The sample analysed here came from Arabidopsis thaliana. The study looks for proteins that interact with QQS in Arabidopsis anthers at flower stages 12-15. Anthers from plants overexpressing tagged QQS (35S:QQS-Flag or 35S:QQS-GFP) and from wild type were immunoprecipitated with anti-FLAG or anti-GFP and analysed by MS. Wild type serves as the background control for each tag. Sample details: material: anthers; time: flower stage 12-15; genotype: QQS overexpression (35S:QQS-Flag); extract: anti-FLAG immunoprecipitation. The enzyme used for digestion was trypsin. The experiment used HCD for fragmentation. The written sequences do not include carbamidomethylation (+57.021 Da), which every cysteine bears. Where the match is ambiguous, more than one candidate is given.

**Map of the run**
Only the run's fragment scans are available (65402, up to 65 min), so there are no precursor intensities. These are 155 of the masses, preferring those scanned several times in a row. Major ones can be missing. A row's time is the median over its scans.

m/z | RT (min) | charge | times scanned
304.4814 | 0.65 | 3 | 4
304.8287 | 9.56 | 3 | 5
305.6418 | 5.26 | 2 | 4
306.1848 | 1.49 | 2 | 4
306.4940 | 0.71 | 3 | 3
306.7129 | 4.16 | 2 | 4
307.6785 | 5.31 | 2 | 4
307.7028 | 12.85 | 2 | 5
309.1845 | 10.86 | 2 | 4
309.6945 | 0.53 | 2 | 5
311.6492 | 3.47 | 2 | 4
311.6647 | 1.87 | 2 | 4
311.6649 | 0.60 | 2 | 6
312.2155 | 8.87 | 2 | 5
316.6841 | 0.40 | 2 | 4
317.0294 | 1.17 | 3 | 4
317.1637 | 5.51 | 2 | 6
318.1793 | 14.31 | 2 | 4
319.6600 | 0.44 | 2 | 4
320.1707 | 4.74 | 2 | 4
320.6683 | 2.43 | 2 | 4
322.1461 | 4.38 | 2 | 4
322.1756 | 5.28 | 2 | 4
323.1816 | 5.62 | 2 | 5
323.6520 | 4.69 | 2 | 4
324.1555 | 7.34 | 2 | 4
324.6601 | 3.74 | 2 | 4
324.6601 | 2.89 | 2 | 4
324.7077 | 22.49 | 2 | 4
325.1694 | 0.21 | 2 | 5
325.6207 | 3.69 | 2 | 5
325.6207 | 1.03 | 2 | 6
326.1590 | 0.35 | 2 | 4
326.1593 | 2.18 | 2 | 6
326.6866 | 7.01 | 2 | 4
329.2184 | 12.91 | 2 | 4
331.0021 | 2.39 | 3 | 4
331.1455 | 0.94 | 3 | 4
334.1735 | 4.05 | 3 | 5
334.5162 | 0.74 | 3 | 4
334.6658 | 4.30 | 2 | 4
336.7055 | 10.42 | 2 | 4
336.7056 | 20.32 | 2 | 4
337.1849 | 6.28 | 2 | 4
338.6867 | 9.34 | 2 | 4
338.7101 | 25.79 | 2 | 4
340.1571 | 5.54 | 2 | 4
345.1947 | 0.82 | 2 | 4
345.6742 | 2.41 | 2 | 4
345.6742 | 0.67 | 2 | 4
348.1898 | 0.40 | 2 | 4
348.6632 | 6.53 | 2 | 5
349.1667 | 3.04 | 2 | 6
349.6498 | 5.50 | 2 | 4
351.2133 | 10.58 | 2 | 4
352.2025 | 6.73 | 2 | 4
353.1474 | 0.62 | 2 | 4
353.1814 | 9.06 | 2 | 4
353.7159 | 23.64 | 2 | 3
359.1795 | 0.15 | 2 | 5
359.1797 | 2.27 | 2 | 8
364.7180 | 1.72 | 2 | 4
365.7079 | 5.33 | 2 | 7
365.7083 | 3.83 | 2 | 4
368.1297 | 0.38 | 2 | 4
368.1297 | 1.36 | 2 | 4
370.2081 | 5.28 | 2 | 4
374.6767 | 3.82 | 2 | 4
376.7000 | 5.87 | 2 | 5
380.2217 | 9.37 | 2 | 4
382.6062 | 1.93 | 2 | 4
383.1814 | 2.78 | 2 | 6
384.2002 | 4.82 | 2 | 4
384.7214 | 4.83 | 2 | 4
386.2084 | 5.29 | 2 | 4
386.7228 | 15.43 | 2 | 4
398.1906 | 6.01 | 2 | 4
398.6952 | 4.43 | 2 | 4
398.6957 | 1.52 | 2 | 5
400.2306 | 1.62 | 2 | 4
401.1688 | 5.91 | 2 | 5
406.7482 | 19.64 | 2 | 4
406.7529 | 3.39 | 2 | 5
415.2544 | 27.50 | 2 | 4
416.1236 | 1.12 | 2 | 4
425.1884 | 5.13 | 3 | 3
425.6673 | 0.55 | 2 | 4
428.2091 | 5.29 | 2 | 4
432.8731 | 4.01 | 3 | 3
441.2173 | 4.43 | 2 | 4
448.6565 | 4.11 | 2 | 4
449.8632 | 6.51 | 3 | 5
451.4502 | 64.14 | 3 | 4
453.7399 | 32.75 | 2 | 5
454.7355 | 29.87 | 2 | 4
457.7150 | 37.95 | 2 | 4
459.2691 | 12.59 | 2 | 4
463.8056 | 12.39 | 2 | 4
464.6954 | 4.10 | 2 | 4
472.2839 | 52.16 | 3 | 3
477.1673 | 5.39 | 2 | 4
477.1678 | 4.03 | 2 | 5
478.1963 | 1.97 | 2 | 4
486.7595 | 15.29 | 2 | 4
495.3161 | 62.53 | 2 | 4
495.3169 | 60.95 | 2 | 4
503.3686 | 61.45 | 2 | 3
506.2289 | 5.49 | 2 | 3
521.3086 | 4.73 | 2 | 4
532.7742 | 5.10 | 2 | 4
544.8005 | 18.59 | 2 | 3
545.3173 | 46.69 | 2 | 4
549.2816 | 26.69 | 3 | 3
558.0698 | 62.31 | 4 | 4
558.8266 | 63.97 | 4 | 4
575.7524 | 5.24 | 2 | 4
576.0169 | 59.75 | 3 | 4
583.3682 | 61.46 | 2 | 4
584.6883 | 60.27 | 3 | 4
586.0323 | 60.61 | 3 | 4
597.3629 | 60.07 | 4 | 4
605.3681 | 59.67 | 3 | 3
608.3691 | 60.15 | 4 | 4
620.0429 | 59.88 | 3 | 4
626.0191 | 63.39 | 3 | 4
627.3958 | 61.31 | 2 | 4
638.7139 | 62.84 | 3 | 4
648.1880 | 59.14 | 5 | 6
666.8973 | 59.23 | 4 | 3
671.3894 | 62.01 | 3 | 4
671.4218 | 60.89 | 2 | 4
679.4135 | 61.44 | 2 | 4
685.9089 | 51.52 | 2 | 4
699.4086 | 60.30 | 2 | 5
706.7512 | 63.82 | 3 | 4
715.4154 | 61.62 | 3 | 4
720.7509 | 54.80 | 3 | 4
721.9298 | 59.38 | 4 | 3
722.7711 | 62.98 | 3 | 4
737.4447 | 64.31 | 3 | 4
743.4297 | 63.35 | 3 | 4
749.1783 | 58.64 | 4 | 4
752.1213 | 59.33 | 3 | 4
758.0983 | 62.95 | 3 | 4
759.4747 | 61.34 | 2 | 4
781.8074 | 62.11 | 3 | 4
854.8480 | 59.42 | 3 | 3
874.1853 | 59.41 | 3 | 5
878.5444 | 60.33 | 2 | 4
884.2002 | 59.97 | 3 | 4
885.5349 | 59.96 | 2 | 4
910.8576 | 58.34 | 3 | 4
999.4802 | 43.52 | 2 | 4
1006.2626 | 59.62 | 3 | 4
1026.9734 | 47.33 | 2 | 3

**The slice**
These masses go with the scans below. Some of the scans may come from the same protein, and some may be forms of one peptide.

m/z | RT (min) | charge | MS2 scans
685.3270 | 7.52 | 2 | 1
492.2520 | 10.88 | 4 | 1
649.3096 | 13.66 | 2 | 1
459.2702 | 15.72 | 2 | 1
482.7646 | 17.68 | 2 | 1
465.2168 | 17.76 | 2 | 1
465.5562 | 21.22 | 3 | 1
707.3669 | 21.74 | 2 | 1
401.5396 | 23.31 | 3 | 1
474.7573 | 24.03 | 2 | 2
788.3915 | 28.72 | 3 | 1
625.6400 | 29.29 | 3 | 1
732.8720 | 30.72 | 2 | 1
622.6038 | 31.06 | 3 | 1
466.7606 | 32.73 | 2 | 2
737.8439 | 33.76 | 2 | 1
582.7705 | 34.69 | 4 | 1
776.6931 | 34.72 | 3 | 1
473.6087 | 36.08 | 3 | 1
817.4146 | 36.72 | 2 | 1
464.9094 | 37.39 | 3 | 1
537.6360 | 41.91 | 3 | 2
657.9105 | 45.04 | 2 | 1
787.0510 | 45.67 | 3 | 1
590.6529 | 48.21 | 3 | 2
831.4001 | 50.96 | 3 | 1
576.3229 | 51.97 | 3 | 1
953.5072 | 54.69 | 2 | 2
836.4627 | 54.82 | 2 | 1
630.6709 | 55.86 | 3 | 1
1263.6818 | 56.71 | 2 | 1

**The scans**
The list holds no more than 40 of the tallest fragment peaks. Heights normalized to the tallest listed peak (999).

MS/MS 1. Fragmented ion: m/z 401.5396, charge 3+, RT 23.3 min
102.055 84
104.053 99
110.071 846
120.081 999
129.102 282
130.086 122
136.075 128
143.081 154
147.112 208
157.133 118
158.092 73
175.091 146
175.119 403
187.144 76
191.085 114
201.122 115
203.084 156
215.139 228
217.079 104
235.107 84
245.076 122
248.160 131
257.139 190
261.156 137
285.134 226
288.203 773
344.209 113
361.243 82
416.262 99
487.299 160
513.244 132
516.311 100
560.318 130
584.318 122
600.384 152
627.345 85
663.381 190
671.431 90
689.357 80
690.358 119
Assignments:
147.112  y1+ +K
248.160  y2+ +T
361.243  y3+ +L
627.345  y5+ +EH
129.102  y1-H2O+
130.086  y1-NH3+
235.107  a2+
102.055  imm E
110.071  imm H
120.081  imm F
Candidate: FDEAIEHLTK 0.90

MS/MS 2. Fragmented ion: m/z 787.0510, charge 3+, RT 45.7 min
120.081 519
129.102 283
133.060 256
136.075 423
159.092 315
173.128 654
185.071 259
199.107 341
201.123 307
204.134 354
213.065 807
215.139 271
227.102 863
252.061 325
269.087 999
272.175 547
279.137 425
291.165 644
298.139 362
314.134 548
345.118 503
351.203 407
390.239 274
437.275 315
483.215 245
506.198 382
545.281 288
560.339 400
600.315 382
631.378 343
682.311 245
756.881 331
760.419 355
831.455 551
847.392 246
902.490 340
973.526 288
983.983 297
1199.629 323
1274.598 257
Assignments:
204.134  y2+ +GK
291.165  y3+ +S
560.339  y6+ +GLV
631.378  y7+ +A
760.419  y8+ +E
831.455  y9+ +A
902.490  y10+ +A
973.526  y11+ +A
1199.629  y13+ +PE
600.315  y13++
756.881  y16++ +PES
201.123  b2+ +SI
847.392  b10+
129.102  y1-H2O+
298.139  b3-H2O+
483.215  b6-H2O+
682.311  b9-H2O+
173.128  a2+
199.107  int PE-CO
227.102  int PE
314.134  int PES
120.081  imm F
Candidate: SIDGGAAAGFPESPEAAAEAGLVSGK 0.90

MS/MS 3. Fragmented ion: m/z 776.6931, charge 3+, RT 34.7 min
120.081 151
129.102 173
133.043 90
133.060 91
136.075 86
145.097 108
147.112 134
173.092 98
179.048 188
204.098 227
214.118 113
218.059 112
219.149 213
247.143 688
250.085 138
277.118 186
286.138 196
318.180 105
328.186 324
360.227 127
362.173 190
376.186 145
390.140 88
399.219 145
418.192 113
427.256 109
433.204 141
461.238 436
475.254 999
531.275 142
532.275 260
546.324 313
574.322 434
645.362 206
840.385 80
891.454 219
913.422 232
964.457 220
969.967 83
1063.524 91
Assignments:
147.112  y1+ +K
891.454  y9+
913.422  y16++
969.967  y17++ +I
173.092  b2+ +AT
390.140  b4+ +GC
129.102  y1-H2O+
145.097  a2+
120.081  imm F
133.043  imm C(cam)
136.075  imm Y
Candidate: ATGCIFEYDDKHPEGSGIGFK 0.90

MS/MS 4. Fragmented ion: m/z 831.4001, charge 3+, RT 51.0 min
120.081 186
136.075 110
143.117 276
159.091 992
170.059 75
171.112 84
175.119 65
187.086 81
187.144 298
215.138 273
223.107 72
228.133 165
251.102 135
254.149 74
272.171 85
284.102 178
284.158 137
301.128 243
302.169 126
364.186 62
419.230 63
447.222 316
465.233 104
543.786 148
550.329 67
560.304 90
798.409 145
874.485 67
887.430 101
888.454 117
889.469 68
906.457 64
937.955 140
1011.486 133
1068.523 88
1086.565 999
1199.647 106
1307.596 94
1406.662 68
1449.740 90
Assignments:
175.119  y1+ +R
1307.596  y10+
1406.662  y11+ +V
887.430  y15++
937.955  y16++ +T
1011.486  y17++ +F
171.112  b2+ +GI
143.117  a2+
254.149  int PGV
120.081  imm F
136.075  imm Y
159.091  imm W
Candidate: GIWNFTNPGVVSHNEILEM[Oxidation]YR 0.90

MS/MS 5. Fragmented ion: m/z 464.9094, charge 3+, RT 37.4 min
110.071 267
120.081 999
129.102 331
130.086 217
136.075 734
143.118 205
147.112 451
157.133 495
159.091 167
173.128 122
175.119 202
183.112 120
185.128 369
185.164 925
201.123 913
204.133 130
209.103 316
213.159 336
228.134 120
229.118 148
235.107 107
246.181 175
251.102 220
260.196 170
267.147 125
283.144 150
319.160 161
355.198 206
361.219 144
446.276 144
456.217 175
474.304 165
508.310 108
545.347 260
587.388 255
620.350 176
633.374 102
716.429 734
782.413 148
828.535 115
Assignments:
147.112  y1+ +K
246.181  y2+ +V
173.128  y3++ +V
508.310  y4+ +Y
229.118  b2+ +DL
129.102  y1-H2O+
130.086  y1-NH3+
201.123  a2+
110.071  imm H
120.081  imm F
136.075  imm Y
Candidate: DLAHFETAYVVK 0.90

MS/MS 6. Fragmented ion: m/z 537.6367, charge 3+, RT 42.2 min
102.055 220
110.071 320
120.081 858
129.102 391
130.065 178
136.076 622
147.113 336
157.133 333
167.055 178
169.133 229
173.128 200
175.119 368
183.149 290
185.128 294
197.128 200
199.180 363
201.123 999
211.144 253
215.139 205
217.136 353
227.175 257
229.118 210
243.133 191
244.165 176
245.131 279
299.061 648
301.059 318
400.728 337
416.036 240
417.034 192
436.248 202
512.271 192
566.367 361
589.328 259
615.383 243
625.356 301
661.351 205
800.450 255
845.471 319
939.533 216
Assignments:
147.113  y1+ +K
800.450  y7+
400.728  y7++
211.144  b2+ +IP
625.356  b6+
129.102  y1-H2O+
183.149  a2+
102.055  imm E
Candidate: IPVSEVVSPDNTLLK 0.90

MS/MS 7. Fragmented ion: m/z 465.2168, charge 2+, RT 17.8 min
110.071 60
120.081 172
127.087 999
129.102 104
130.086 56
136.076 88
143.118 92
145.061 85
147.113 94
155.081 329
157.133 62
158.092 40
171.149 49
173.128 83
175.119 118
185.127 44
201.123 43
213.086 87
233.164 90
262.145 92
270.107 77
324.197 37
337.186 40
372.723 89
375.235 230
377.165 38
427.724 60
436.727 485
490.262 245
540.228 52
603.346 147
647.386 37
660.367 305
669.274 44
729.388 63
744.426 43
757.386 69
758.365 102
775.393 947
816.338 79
Assignments:
147.113  y1+ +K
377.165  y3+ +DD
540.228  y4+ +Y
669.274  y5+ +E
816.338  y6+ +F
129.102  y1-H2O+
130.086  y1-NH3+
233.164  a2+
120.081  imm F
136.076  imm Y
Candidate: IFEYDDK 0.90

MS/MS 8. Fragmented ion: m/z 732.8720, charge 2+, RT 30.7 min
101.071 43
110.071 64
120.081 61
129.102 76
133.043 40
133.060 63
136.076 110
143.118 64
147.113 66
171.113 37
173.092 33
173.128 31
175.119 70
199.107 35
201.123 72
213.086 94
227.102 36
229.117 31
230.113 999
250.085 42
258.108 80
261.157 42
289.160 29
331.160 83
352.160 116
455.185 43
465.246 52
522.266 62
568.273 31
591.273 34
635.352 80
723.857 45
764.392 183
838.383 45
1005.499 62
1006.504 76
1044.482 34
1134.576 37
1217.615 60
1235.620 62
Assignments:
133.060  y1+ +N
230.113  y2+ +P
331.160  y3+ +T
352.160  b3+ +DVH
465.246  b4+ +L
522.266  b5+ +G
635.352  b6+ +I
764.392  b7+ +E
1134.576  b11+
1235.620  b12+ +T
213.086  y2-NH3+
1217.615  b12-H2O+
723.857  precursor-H2O++
143.118  int LG-CO
171.113  int LG
173.092  int TA
199.107  int PT
227.102  int EP
110.071  imm H
Candidate: DVHLGIEPTTATPN 0.99

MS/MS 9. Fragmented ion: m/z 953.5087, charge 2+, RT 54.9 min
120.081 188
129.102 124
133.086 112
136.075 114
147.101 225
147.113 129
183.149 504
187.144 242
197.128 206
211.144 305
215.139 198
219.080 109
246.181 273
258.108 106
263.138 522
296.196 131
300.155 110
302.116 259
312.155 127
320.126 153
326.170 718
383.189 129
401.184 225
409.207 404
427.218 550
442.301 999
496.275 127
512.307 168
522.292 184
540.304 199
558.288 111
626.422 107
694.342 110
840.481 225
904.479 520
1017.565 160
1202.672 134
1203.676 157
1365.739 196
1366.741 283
Assignments:
147.113  y1+ +K
694.342  y6+
904.479  y8+ +PI
1017.565  y9+ +L
219.080  b2+ +SM
320.126  b3+ +T
129.102  y1-H2O+
840.481  y8-CH4SO+
302.116  b3-H2O+
401.184  b4-H2O+
Candidate: SMTVLDELLPISIEM[Oxidation]AK 0.80

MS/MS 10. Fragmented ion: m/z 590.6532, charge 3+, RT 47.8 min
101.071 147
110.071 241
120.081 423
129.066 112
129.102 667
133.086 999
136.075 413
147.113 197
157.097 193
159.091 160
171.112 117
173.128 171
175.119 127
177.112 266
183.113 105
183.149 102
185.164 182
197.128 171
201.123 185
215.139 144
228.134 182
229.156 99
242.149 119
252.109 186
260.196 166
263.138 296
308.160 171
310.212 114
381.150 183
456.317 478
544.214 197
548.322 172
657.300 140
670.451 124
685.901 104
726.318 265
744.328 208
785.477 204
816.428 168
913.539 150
Assignments:
147.113  y1+ +K
260.196  y2+ +L
456.317  y4+ +PV
670.451  y6+ +TL
785.477  y7+ +D
913.539  y9+ +GA
252.109  b2+ +NH
381.150  b3+ +E
544.214  b4+ +Y
657.300  b5+ +I
744.328  b6+ +S
129.102  y1-H2O+
548.322  y11-H2O++
726.318  b6-H2O+
242.149  int LGA
310.212  int LPV
110.071  imm H
136.075  imm Y
Candidate: NHEYISLGADTLPVLK 0.99

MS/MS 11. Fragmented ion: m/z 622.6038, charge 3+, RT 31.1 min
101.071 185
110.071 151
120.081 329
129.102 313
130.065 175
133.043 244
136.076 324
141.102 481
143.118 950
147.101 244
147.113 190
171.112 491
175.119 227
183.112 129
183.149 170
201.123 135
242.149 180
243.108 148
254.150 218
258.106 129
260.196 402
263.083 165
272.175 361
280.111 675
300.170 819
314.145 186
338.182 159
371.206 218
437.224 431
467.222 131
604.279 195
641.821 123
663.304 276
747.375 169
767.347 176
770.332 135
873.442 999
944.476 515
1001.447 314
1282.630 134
Assignments:
175.119  y1+ +R
338.182  y2+ +Y
467.222  y3+ +E
604.279  y4+ +H
767.347  y5+ +Y
1001.447  y7+ +SF
133.043  a1+
280.111  a2+
101.071  imm Q
110.071  imm H
120.081  imm F
136.076  imm Y
Candidate: CFGGSQEVSFYHEYR 0.90

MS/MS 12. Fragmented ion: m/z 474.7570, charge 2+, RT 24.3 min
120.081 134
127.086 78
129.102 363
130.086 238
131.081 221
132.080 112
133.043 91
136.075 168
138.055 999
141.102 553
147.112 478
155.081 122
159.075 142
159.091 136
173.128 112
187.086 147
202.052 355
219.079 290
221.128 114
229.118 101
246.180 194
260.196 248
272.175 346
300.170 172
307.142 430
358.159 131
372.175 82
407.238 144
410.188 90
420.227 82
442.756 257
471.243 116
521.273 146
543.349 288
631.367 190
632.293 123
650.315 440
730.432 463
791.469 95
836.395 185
Assignments:
147.112  y1+ +K
260.196  y2+ +L
631.367  y5+ +EEL
730.432  y6+ +V
219.079  b2+ +AM[Oxidation]
129.102  y1-H2O+
130.086  y1-NH3+
155.081  b2-CH4SO+
442.756  precursor-CH4SO++
358.159  int VEE
372.175  int EEL
471.243  int VEEL
Candidate: AM[Oxidation]VEELLK 0.99

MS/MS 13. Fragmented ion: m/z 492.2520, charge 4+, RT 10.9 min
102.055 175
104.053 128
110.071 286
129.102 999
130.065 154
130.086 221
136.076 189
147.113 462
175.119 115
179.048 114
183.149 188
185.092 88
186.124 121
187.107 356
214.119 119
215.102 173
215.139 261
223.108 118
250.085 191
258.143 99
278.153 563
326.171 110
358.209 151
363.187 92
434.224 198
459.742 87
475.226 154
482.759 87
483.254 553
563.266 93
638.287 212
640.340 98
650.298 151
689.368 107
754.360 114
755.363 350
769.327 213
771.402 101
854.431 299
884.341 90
Assignments:
147.113  y1+ +K
434.224  y4+ +GTE
563.266  y5+ +E
650.298  y6+ +S
689.368  b6+
129.102  y1-H2O+
130.086  y1-NH3+
258.143  y2-H2O+
102.055  imm E
110.071  imm H
Candidate: PVHNLQKPLDSSSEGTEK 0.90

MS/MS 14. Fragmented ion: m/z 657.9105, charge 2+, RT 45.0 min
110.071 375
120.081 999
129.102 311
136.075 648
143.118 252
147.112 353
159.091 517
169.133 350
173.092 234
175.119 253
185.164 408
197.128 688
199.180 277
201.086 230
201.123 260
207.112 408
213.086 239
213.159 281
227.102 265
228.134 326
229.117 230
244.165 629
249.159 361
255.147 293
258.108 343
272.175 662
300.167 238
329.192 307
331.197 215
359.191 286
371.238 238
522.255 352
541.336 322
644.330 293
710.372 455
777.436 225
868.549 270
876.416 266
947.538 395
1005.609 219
Assignments:
147.112  y1+ +K
244.165  y2+ +P
331.197  y3+ +S
541.336  y5+ +PL
868.549  y8+ +TLL
1005.609  y9+ +H
197.128  b2+ +PV
129.102  y1-H2O+
169.133  a2+
110.071  imm H
Candidate: PVIHTLLPLSPK 0.99

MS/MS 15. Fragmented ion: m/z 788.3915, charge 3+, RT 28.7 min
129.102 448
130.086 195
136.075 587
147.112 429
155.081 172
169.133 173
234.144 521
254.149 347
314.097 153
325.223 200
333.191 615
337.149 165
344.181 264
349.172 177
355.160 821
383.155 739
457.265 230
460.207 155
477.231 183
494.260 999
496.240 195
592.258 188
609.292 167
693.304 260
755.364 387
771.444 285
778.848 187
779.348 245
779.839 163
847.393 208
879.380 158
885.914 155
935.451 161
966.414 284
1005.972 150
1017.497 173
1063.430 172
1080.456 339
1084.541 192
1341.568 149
Assignments:
147.112  y1+ +K
494.260  y4+ +PSY
609.292  y5+ +D
847.393  y7+ +TH
1017.497  y9+ +GI
1005.972  y18++
755.364  y21+++ +PGV
254.149  b3+ +VPG
935.451  b18++
129.102  y1-H2O+
130.086  y1-NH3+
477.231  y4-NH3+
592.258  y5-NH3+
169.133  a2+
136.075  imm Y
Candidate: VPGVTQTEVGYSQGITHDPSYK 0.90

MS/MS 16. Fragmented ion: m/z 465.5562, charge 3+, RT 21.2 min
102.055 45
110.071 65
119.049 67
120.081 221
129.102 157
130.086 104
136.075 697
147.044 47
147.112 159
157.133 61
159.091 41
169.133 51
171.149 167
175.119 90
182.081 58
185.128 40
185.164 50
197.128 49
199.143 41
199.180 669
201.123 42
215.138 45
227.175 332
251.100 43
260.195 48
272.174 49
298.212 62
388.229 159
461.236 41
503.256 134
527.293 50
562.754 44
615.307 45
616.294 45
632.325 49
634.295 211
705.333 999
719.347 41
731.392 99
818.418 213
Assignments:
147.112  y1+ +K
260.195  y2+ +L
616.294  y10++
129.102  y1-H2O+
130.086  y1-NH3+
251.100  a2+
102.055  imm E
110.071  imm H
136.075  imm Y
Candidate: YDDYAHEQILK 0.90

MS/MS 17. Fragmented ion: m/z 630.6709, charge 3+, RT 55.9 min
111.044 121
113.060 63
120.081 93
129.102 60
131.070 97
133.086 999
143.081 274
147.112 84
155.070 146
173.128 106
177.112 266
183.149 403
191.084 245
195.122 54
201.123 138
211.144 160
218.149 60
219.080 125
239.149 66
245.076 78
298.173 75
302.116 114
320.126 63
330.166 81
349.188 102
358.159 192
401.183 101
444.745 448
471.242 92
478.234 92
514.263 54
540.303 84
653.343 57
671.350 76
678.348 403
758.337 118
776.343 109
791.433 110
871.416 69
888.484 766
Assignments:
147.112  y1+ +K
218.149  y2+ +A
349.188  y3+ +M
478.234  y4+ +E
678.348  y6+ +SI
791.433  y7+ +I
888.484  y8+ +P
444.745  y8++
219.080  b2+ +SM
320.126  b3+ +T
776.343  b7+
129.102  y1-H2O+
201.123  y2-NH3+
671.350  y12-NH3++
302.116  b3-H2O+
401.183  b4-H2O+
514.263  b5-H2O+
758.337  b7-H2O+
871.416  b8-H2O+
191.084  a2+
183.149  int LP-CO
211.144  int LP
245.076  int DE
298.173  int PIS
330.166  int SIE
358.159  int LDE
471.242  int LDEL
540.303  int PISIE
Candidate: SMTVLDELLPISIEMAK 0.99

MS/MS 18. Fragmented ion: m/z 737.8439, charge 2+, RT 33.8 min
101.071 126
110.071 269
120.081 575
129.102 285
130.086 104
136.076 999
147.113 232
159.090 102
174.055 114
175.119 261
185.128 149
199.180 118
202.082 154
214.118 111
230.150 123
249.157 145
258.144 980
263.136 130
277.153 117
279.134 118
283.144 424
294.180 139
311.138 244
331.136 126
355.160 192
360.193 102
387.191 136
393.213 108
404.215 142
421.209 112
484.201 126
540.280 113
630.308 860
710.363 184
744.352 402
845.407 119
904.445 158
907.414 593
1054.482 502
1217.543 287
Assignments:
147.113  y1+ +K
404.215  y3+ +QE
630.308  y5+ +PE
744.352  y6+ +N
907.414  y7+ +Y
1054.482  y8+ +F
1217.543  y9+ +Y
258.144  b3+ +SGI
421.209  b4+ +Y
129.102  y1-H2O+
130.086  y1-NH3+
387.191  y3-NH3+
230.150  a3+
393.213  a4+
277.153  int IY
283.144  int YF-CO
311.138  int YF
355.160  int PEQ
484.201  int PEQE
101.071  imm Q
120.081  imm F
136.076  imm Y
Candidate: SGIYFYNPEQEK 0.99

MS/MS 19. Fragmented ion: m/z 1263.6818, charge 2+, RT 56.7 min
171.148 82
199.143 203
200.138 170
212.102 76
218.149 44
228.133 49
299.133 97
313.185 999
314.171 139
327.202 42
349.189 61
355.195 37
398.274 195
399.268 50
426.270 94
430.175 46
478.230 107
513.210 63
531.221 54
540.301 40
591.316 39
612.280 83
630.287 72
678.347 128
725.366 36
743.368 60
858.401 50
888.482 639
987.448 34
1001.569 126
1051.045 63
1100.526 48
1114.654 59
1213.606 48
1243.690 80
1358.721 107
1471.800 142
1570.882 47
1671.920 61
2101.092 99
Relative to scan 17, the neutral mass is about 636.36 Da heavier. Shared peaks include that scan's y2+, y3+, y4+, y6+ and y8+.
Assignments:
218.149  y2+ +AK
349.189  y3+ +M
478.230  y4+ +E
591.316  y5+ +I
678.347  y6+ +S
888.482  y8+ +PI
1001.569  y9+ +L
1114.654  y10+ +L
1243.690  y11+ +E
1358.721  y12+ +D
1471.800  y13+ +L
1570.882  y14+ +V
1671.920  y15+ +T
2101.092  y19+
1051.045  y19++
199.143  b2+ +VV
313.185  b3+ +N
426.270  b4+ +I
200.138  y2-H2O+
171.148  a2+
398.274  a4+
212.102  int PN
228.133  int NI
299.133  int PNS
327.202  int VNI
430.175  int PNSM
531.221  int PNSMT
540.301  int PISIE
630.287  int PNSMTV
Candidate: VVNIPNSMTVLDELLPISIEMAK 0.99

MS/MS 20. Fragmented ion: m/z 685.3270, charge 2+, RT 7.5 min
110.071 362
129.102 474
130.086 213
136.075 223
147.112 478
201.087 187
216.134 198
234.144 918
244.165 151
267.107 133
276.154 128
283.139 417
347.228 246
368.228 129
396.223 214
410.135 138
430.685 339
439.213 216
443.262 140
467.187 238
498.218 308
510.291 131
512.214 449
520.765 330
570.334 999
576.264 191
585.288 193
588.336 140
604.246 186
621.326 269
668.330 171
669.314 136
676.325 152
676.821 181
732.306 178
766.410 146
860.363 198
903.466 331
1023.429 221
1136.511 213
Assignments:
147.112  y1+ +K
234.144  y2+ +S
347.228  y3+ +L
510.291  y4+ +Y
766.410  y6+ +QQ
903.466  y7+ +H
520.765  y8++ +H
585.288  y9++ +E
201.087  b2+ +AE
467.187  b4+ +EH
604.246  b5+ +H
732.306  b6+ +Q
860.363  b7+ +Q
430.685  b7++
1023.429  b8+ +Y
512.214  b8++
1136.511  b9+ +L
129.102  y1-H2O+
130.086  y1-NH3+
216.134  y2-H2O+
621.326  y5-NH3+
676.325  precursor-H2O++
676.821  precursor-NH3++
267.107  int EH
110.071  imm H
136.075  imm Y
Candidate: AEEHHQQYLSK 0.99

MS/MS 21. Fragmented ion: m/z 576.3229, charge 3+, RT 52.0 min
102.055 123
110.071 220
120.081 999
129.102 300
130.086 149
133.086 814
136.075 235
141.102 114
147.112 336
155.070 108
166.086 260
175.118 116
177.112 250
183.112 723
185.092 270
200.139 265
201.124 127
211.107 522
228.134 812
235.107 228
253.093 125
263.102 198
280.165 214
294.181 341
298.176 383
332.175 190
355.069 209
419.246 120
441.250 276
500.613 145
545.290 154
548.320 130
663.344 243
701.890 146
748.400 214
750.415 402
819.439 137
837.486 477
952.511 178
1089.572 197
Assignments:
147.112  y1+ +K
294.181  y2+ +F
441.250  y3+ +F
837.486  y7+
419.246  y7++
952.511  y8+ +D
1089.572  y9+ +H
545.290  y9++
701.890  y12++ +SIL
750.415  y13++ +P
500.613  y13+++
228.134  b2+ +LN
129.102  y1-H2O+
130.086  y1-NH3+
211.107  b2-NH3+
200.139  a2+
183.112  int SI-H2O
185.092  int PS
201.124  int SI
253.093  int HD
280.165  int PSI-H2O
298.176  int PSI
548.320  int PSILH
663.344  int PSILHD
110.071  imm H
120.081  imm F
Candidate: LNPSILHDPSLVFFK 0.99

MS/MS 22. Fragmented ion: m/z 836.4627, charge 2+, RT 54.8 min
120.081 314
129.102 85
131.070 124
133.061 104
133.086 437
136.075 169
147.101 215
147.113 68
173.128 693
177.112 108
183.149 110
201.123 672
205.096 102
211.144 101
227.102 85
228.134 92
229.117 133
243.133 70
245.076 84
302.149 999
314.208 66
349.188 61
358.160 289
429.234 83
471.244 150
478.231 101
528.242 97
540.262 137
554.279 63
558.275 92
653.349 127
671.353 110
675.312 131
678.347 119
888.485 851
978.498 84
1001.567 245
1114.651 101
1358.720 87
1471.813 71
Against scan 17, this peptide measures about 218.08 Da lighter. The peaks in common include that scan's y1+, y3+, y4+, y6+ and y8+. Moved by the same mass: that scan's b7+ to 558.275 (b5+ here).
Assignments:
147.113  y1+ +K
349.188  y3+ +MA
478.231  y4+ +E
678.347  y6+ +SI
888.485  y8+ +PI
1001.567  y9+ +L
1114.651  y10+ +L
1358.720  y12+ +DE
1471.813  y13+ +L
201.123  b2+ +TV
314.208  b3+ +L
429.234  b4+ +D
558.275  b5+ +E
671.353  b6+ +L
129.102  y1-H2O+
540.262  b5-H2O+
653.349  b6-H2O+
173.128  a2+
183.149  int LP-CO
211.144  int LP
229.117  int LD
243.133  int EL
245.076  int DE
358.160  int LDE
471.244  int LDEL
Candidate: TVLDELLPISIEMAK 0.99

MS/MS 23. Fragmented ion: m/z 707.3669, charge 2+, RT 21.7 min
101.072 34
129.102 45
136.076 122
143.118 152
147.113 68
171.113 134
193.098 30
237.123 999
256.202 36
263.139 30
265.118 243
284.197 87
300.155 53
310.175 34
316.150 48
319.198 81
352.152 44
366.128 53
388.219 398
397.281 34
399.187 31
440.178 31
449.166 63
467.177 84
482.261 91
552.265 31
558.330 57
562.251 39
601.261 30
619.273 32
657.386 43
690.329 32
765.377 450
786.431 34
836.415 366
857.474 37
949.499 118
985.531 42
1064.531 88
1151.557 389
Assignments:
147.113  y1+ +K
388.219  y4+ +PSG
558.330  y6+ +GI
657.386  y7+ +V
786.431  y8+ +E
857.474  y9+ +A
985.531  y11+ +GA
171.113  b2+ +AV
300.155  b3+ +E
129.102  y1-H2O+
143.118  a2+
Candidate: AVEEGAAEVGIPSGK 0.99
Apparently also in the isolation window: TYSDLAGPEYTAK [z=2] - b2+ 265.118, y3+ 319.198, b3+ 352.152, b4+ 467.177, y4+ 482.261, y7+ 765.377, y8+ 836.415, y9+ 949.499, y10+ 1064.531, y11+ 1151.557

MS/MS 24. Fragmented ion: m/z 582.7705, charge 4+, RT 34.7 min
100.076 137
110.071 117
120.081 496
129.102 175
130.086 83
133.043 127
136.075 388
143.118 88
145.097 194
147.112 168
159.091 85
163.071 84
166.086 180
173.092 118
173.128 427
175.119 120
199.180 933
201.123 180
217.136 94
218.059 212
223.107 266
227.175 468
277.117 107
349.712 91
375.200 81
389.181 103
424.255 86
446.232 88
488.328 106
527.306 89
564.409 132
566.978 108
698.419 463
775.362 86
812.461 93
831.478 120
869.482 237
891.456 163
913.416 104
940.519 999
The same neutral mass as scan 3, in a different charge state and at about the same time. Recurring here: scan 3's b2+, y1+, y9+ and y16++.
Assignments:
147.112  y1+ +K
891.456  y9+
446.232  y9++
775.362  y14++
913.416  y16++ +FE
173.092  b2+ +AT
129.102  y1-H2O+
130.086  y1-NH3+
145.097  a2+
375.200  int GIGF
110.071  imm H
120.081  imm F
133.043  imm C(cam)
136.075  imm Y
Candidate: ATGCIFEYDDKHPEGSGIGFK 0.90

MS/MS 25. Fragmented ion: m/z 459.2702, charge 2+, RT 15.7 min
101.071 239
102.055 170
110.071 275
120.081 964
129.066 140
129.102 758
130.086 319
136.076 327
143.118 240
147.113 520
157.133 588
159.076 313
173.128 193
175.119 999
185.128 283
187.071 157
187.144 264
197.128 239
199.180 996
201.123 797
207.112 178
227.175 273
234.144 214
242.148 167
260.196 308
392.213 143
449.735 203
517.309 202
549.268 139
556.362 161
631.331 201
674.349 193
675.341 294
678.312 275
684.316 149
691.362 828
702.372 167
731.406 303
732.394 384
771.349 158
Assignments:
147.113  y1+ +K
234.144  y2+ +S
392.213  y4+ +SA
691.362  y7+ +GEI
227.175  b2+ +II
129.102  y1-H2O+
130.086  y1-NH3+
199.180  a2+
102.055  imm E
Candidate: IIGEISASK 0.98

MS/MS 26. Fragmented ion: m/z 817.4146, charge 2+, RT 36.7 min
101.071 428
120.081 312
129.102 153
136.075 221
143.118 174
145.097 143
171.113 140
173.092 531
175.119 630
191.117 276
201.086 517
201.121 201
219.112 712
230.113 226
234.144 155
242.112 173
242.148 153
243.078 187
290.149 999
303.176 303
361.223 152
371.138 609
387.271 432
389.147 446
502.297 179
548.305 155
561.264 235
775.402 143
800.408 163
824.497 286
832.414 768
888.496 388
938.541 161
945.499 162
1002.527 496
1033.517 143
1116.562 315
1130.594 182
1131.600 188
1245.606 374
Assignments:
175.119  y1+ +R
303.176  y2+ +Q
561.264  y4+ +EE
832.414  y7+ +GTI
945.499  y8+ +I
1002.527  y9+ +G
1116.562  y10+ +N
1245.606  y11+ +E
219.112  b2+ +AF
290.149  b3+ +A
191.117  a2+
143.118  int AV-CO
171.113  int AV
101.071  imm Q
120.081  imm F
Candidate: AFAVENGIGTIEEQR 0.99

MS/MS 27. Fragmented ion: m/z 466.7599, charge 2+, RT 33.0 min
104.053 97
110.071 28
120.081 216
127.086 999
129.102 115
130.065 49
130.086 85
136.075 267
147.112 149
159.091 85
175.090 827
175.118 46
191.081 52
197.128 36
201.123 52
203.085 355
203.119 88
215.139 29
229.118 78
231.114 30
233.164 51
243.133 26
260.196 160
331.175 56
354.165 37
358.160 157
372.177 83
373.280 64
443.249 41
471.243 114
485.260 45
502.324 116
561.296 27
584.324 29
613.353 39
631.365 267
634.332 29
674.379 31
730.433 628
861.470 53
Compared with scan 12, the neutral mass is about 15.99 Da lighter. Recurring here: that scan's y1+, y2+, y5+ and y6+. Shifted by that mass: that scan's b2+ to 203.085.
Assignments:
147.112  y1+ +K
260.196  y2+ +L
373.280  y3+ +L
502.324  y4+ +E
631.365  y5+ +E
730.433  y6+ +V
861.470  y7+ +M
203.085  b2+ +AM
129.102  y1-H2O+
130.086  y1-NH3+
613.353  y5-H2O+
175.090  a2+
201.123  int VE-CO
203.119  int MV-CO
215.139  int EL-CO
229.118  int VE
231.114  int MV
243.133  int EL
354.165  int EEL-H2O
358.160  int VEE
372.177  int EEL
471.243  int VEEL
485.260  int EELL
104.053  imm M
Candidate: AMVEELLK 0.99

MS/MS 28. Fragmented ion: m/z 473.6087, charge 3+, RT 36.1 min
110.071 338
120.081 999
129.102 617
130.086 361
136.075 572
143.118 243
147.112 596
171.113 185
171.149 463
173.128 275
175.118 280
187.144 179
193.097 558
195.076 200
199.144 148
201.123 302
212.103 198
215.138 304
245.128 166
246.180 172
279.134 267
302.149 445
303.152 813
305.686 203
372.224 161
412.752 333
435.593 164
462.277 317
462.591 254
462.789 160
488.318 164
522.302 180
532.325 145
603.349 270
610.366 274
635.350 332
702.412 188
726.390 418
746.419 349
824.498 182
Assignments:
147.112  y1+ +K
246.180  y2+ +V
610.366  y5+ +HNL
305.686  y5++
824.498  y7+ +TL
412.752  y7++
435.593  y12+++
212.103  b2+ +NP
129.102  y1-H2O+
130.086  y1-NH3+
195.076  b2-NH3+
110.071  imm H
Candidate: NPNAVVTLHNLVK 0.90

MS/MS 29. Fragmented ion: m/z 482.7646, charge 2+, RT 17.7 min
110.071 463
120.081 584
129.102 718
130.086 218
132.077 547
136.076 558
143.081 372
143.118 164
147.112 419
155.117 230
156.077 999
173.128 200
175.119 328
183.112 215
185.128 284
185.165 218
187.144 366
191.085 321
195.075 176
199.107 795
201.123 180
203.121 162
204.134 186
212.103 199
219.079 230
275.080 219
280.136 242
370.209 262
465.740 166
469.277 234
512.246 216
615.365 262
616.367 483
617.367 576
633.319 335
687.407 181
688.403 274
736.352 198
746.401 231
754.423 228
Against scan 28, the neutral mass is about 454.29 Da lighter. Recurring here: that scan's b2+. Moved by the same mass: scan 28's y5+ to 156.077 (y1+ here), y7+ to 370.209 (y3+ here).
Assignments:
156.077  y1+ +H
370.209  y3+ +TL
469.277  y4+ +V
212.103  b2+ +NP
195.075  b2-NH3+
110.071  imm H
Candidate: NPNAVVTLH 0.98

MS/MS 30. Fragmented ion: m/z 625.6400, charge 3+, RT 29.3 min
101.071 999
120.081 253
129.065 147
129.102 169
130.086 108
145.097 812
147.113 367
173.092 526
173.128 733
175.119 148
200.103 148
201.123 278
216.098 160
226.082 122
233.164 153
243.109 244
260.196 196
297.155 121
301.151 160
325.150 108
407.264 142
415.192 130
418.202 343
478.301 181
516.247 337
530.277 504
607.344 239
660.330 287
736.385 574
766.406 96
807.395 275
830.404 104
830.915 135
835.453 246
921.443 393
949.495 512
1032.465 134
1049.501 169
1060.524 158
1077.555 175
Assignments: none
Candidate: no peptide assigned

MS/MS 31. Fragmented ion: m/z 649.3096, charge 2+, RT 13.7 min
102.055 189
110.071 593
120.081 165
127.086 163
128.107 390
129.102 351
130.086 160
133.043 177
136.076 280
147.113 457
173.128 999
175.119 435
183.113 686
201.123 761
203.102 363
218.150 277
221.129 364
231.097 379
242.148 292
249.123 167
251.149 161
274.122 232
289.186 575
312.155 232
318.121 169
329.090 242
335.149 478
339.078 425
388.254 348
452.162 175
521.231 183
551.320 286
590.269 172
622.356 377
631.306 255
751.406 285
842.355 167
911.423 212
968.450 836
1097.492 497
Assignments:
147.113  y1+ +K
218.150  y2+ +A
289.186  y3+ +A
388.254  y4+ +V
551.320  y5+ +Y
622.356  y6+ +A
911.423  y8+ +CE
968.450  y9+ +G
1097.492  y10+ +E
201.123  b2+ +VT
129.102  y1-H2O+
130.086  y1-NH3+
183.113  b2-H2O+
312.155  b3-H2O+
173.128  a2+
203.102  int TE-CO
231.097  int TE
242.148  int VAA
102.055  imm E
133.043  imm C(cam)
136.076  imm Y
Candidate: VTEGCEAYVAAK 0.99

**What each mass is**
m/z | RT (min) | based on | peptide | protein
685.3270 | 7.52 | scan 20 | AEEHHQQYLSK | MSRA1 (or a close relative)
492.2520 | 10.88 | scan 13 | PVHNLQKPLDSSSEGTEK | PMRT15
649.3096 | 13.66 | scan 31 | VTEGCEAYVAAK | CYSC1
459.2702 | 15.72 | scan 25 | IIGEISASK | CBSX6
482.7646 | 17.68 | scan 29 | NPNAVVTLH | PMRT15
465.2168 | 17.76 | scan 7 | IFEYDDK | RHM1
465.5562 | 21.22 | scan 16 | YDDYAHEQILK | BAM1
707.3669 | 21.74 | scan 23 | AVEEGAAEVGIPSGK | SS1
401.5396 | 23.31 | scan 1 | FDEAIEHLTK | TDX
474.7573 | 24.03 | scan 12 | AM[Oxidation]VEELLK | RHM1 (or a close relative)
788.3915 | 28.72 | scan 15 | VPGVTQTEVGYSQGITHDPSYK | MSRA1
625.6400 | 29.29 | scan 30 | no label | -
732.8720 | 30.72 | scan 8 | DVHLGIEPTTATPN | PMRT15
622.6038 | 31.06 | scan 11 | CFGGSQEVSFYHEYR | SS1
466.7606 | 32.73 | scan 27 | AMVEELLK | RHM1 (or a close relative)
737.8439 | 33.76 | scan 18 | SGIYFYNPEQEK | MSRA1
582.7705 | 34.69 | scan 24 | ATGCIFEYDDKHPEGSGIGFK | RHM1
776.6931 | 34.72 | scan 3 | ATGCIFEYDDKHPEGSGIGFK | RHM1
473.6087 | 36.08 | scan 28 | NPNAVVTLHNLVK | PMRT15
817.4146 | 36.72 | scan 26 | AFAVENGIGTIEEQR | BAM1
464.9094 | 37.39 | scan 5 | DLAHFETAYVVK | PMRT15
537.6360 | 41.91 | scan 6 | IPVSEVVSPDNTLLK | CBSX6
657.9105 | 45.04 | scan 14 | PVIHTLLPLSPK | ATPC1
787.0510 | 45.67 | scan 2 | SIDGGAAAGFPESPEAAAEAGLVSGK | PLDALPHA1
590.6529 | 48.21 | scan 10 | NHEYISLGADTLPVLK | BAM1
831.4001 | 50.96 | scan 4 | GIWNFTNPGVVSHNEILEM[Oxidation]YR | RHM1
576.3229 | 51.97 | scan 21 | LNPSILHDPSLVFFK | TDX
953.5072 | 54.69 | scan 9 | SMTVLDELLPISIEM[Oxidation]AK (uncertain) | RHM1 (or a close relative), if the peptide is right
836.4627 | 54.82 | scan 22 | TVLDELLPISIEMAK | RHM1 (or a close relative)
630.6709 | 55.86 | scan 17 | SMTVLDELLPISIEMAK | RHM1 (or a close relative)
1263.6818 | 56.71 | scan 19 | VVNIPNSMTVLDELLPISIEMAK | RHM1

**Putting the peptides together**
- Scans 1 and 21: 2 peptides of TPR repeat-containing thioredoxin TDX (TDX, Q8VWG7). These scans cover residues 19-33 and 128-137 of its 380 residues.
- Scans 3, 4, 7, 12, 17, 19, 22, 24 and 27: 7 peptides of Trifunctional UDP-glucose 4,6-dehydratase/UDP-4-keto-6-deoxy-D-glucose 3,5-epimerase/UDP-4-keto-L-rhamnose-reductase RHM1 (RHM1, Q9SYM5). These scans cover residues 484-504, 521-528, 562-584 and 589-609 of its 669 residues. 3 of the peptides could also come from a close relative. Scan 9 may belong here too.
- Scans 5, 8, 13, 28 and 29: 5 peptides of Protein arginine N-methyltransferase 1.5 (PMRT15, Q8GWT4). These scans cover residues 263-280, 400-412, 496-507 and 567-580 of its 642 residues.
- Scans 6 and 25: 2 peptides of CBS domain-containing protein CBSX6 (CBSX6, Q8GZA4). These scans cover residues 96-110 and 261-269 of its 425 residues.
- Scans 10, 16 and 26: 3 peptides of Beta-amylase 1, chloroplastic (BAM1, Q9LIR6). These scans cover residues 75-89, 225-240 and 483-493 of its 575 residues.
- Scans 11 and 23: 2 peptides of Starch synthase 1, chloroplastic/amyloplastic (SS1, Q9FNF2). These scans cover residues 123-137 and 209-223 of its 652 residues.
- Scans 15, 18 and 20: 3 peptides of Peptide methionine sulfoxide reductase A1 (MSRA1, Q9FKF7). These scans cover residues 55-76, 129-140 and 170-180 of its 202 residues. 1 of the peptides could also come from a close relative.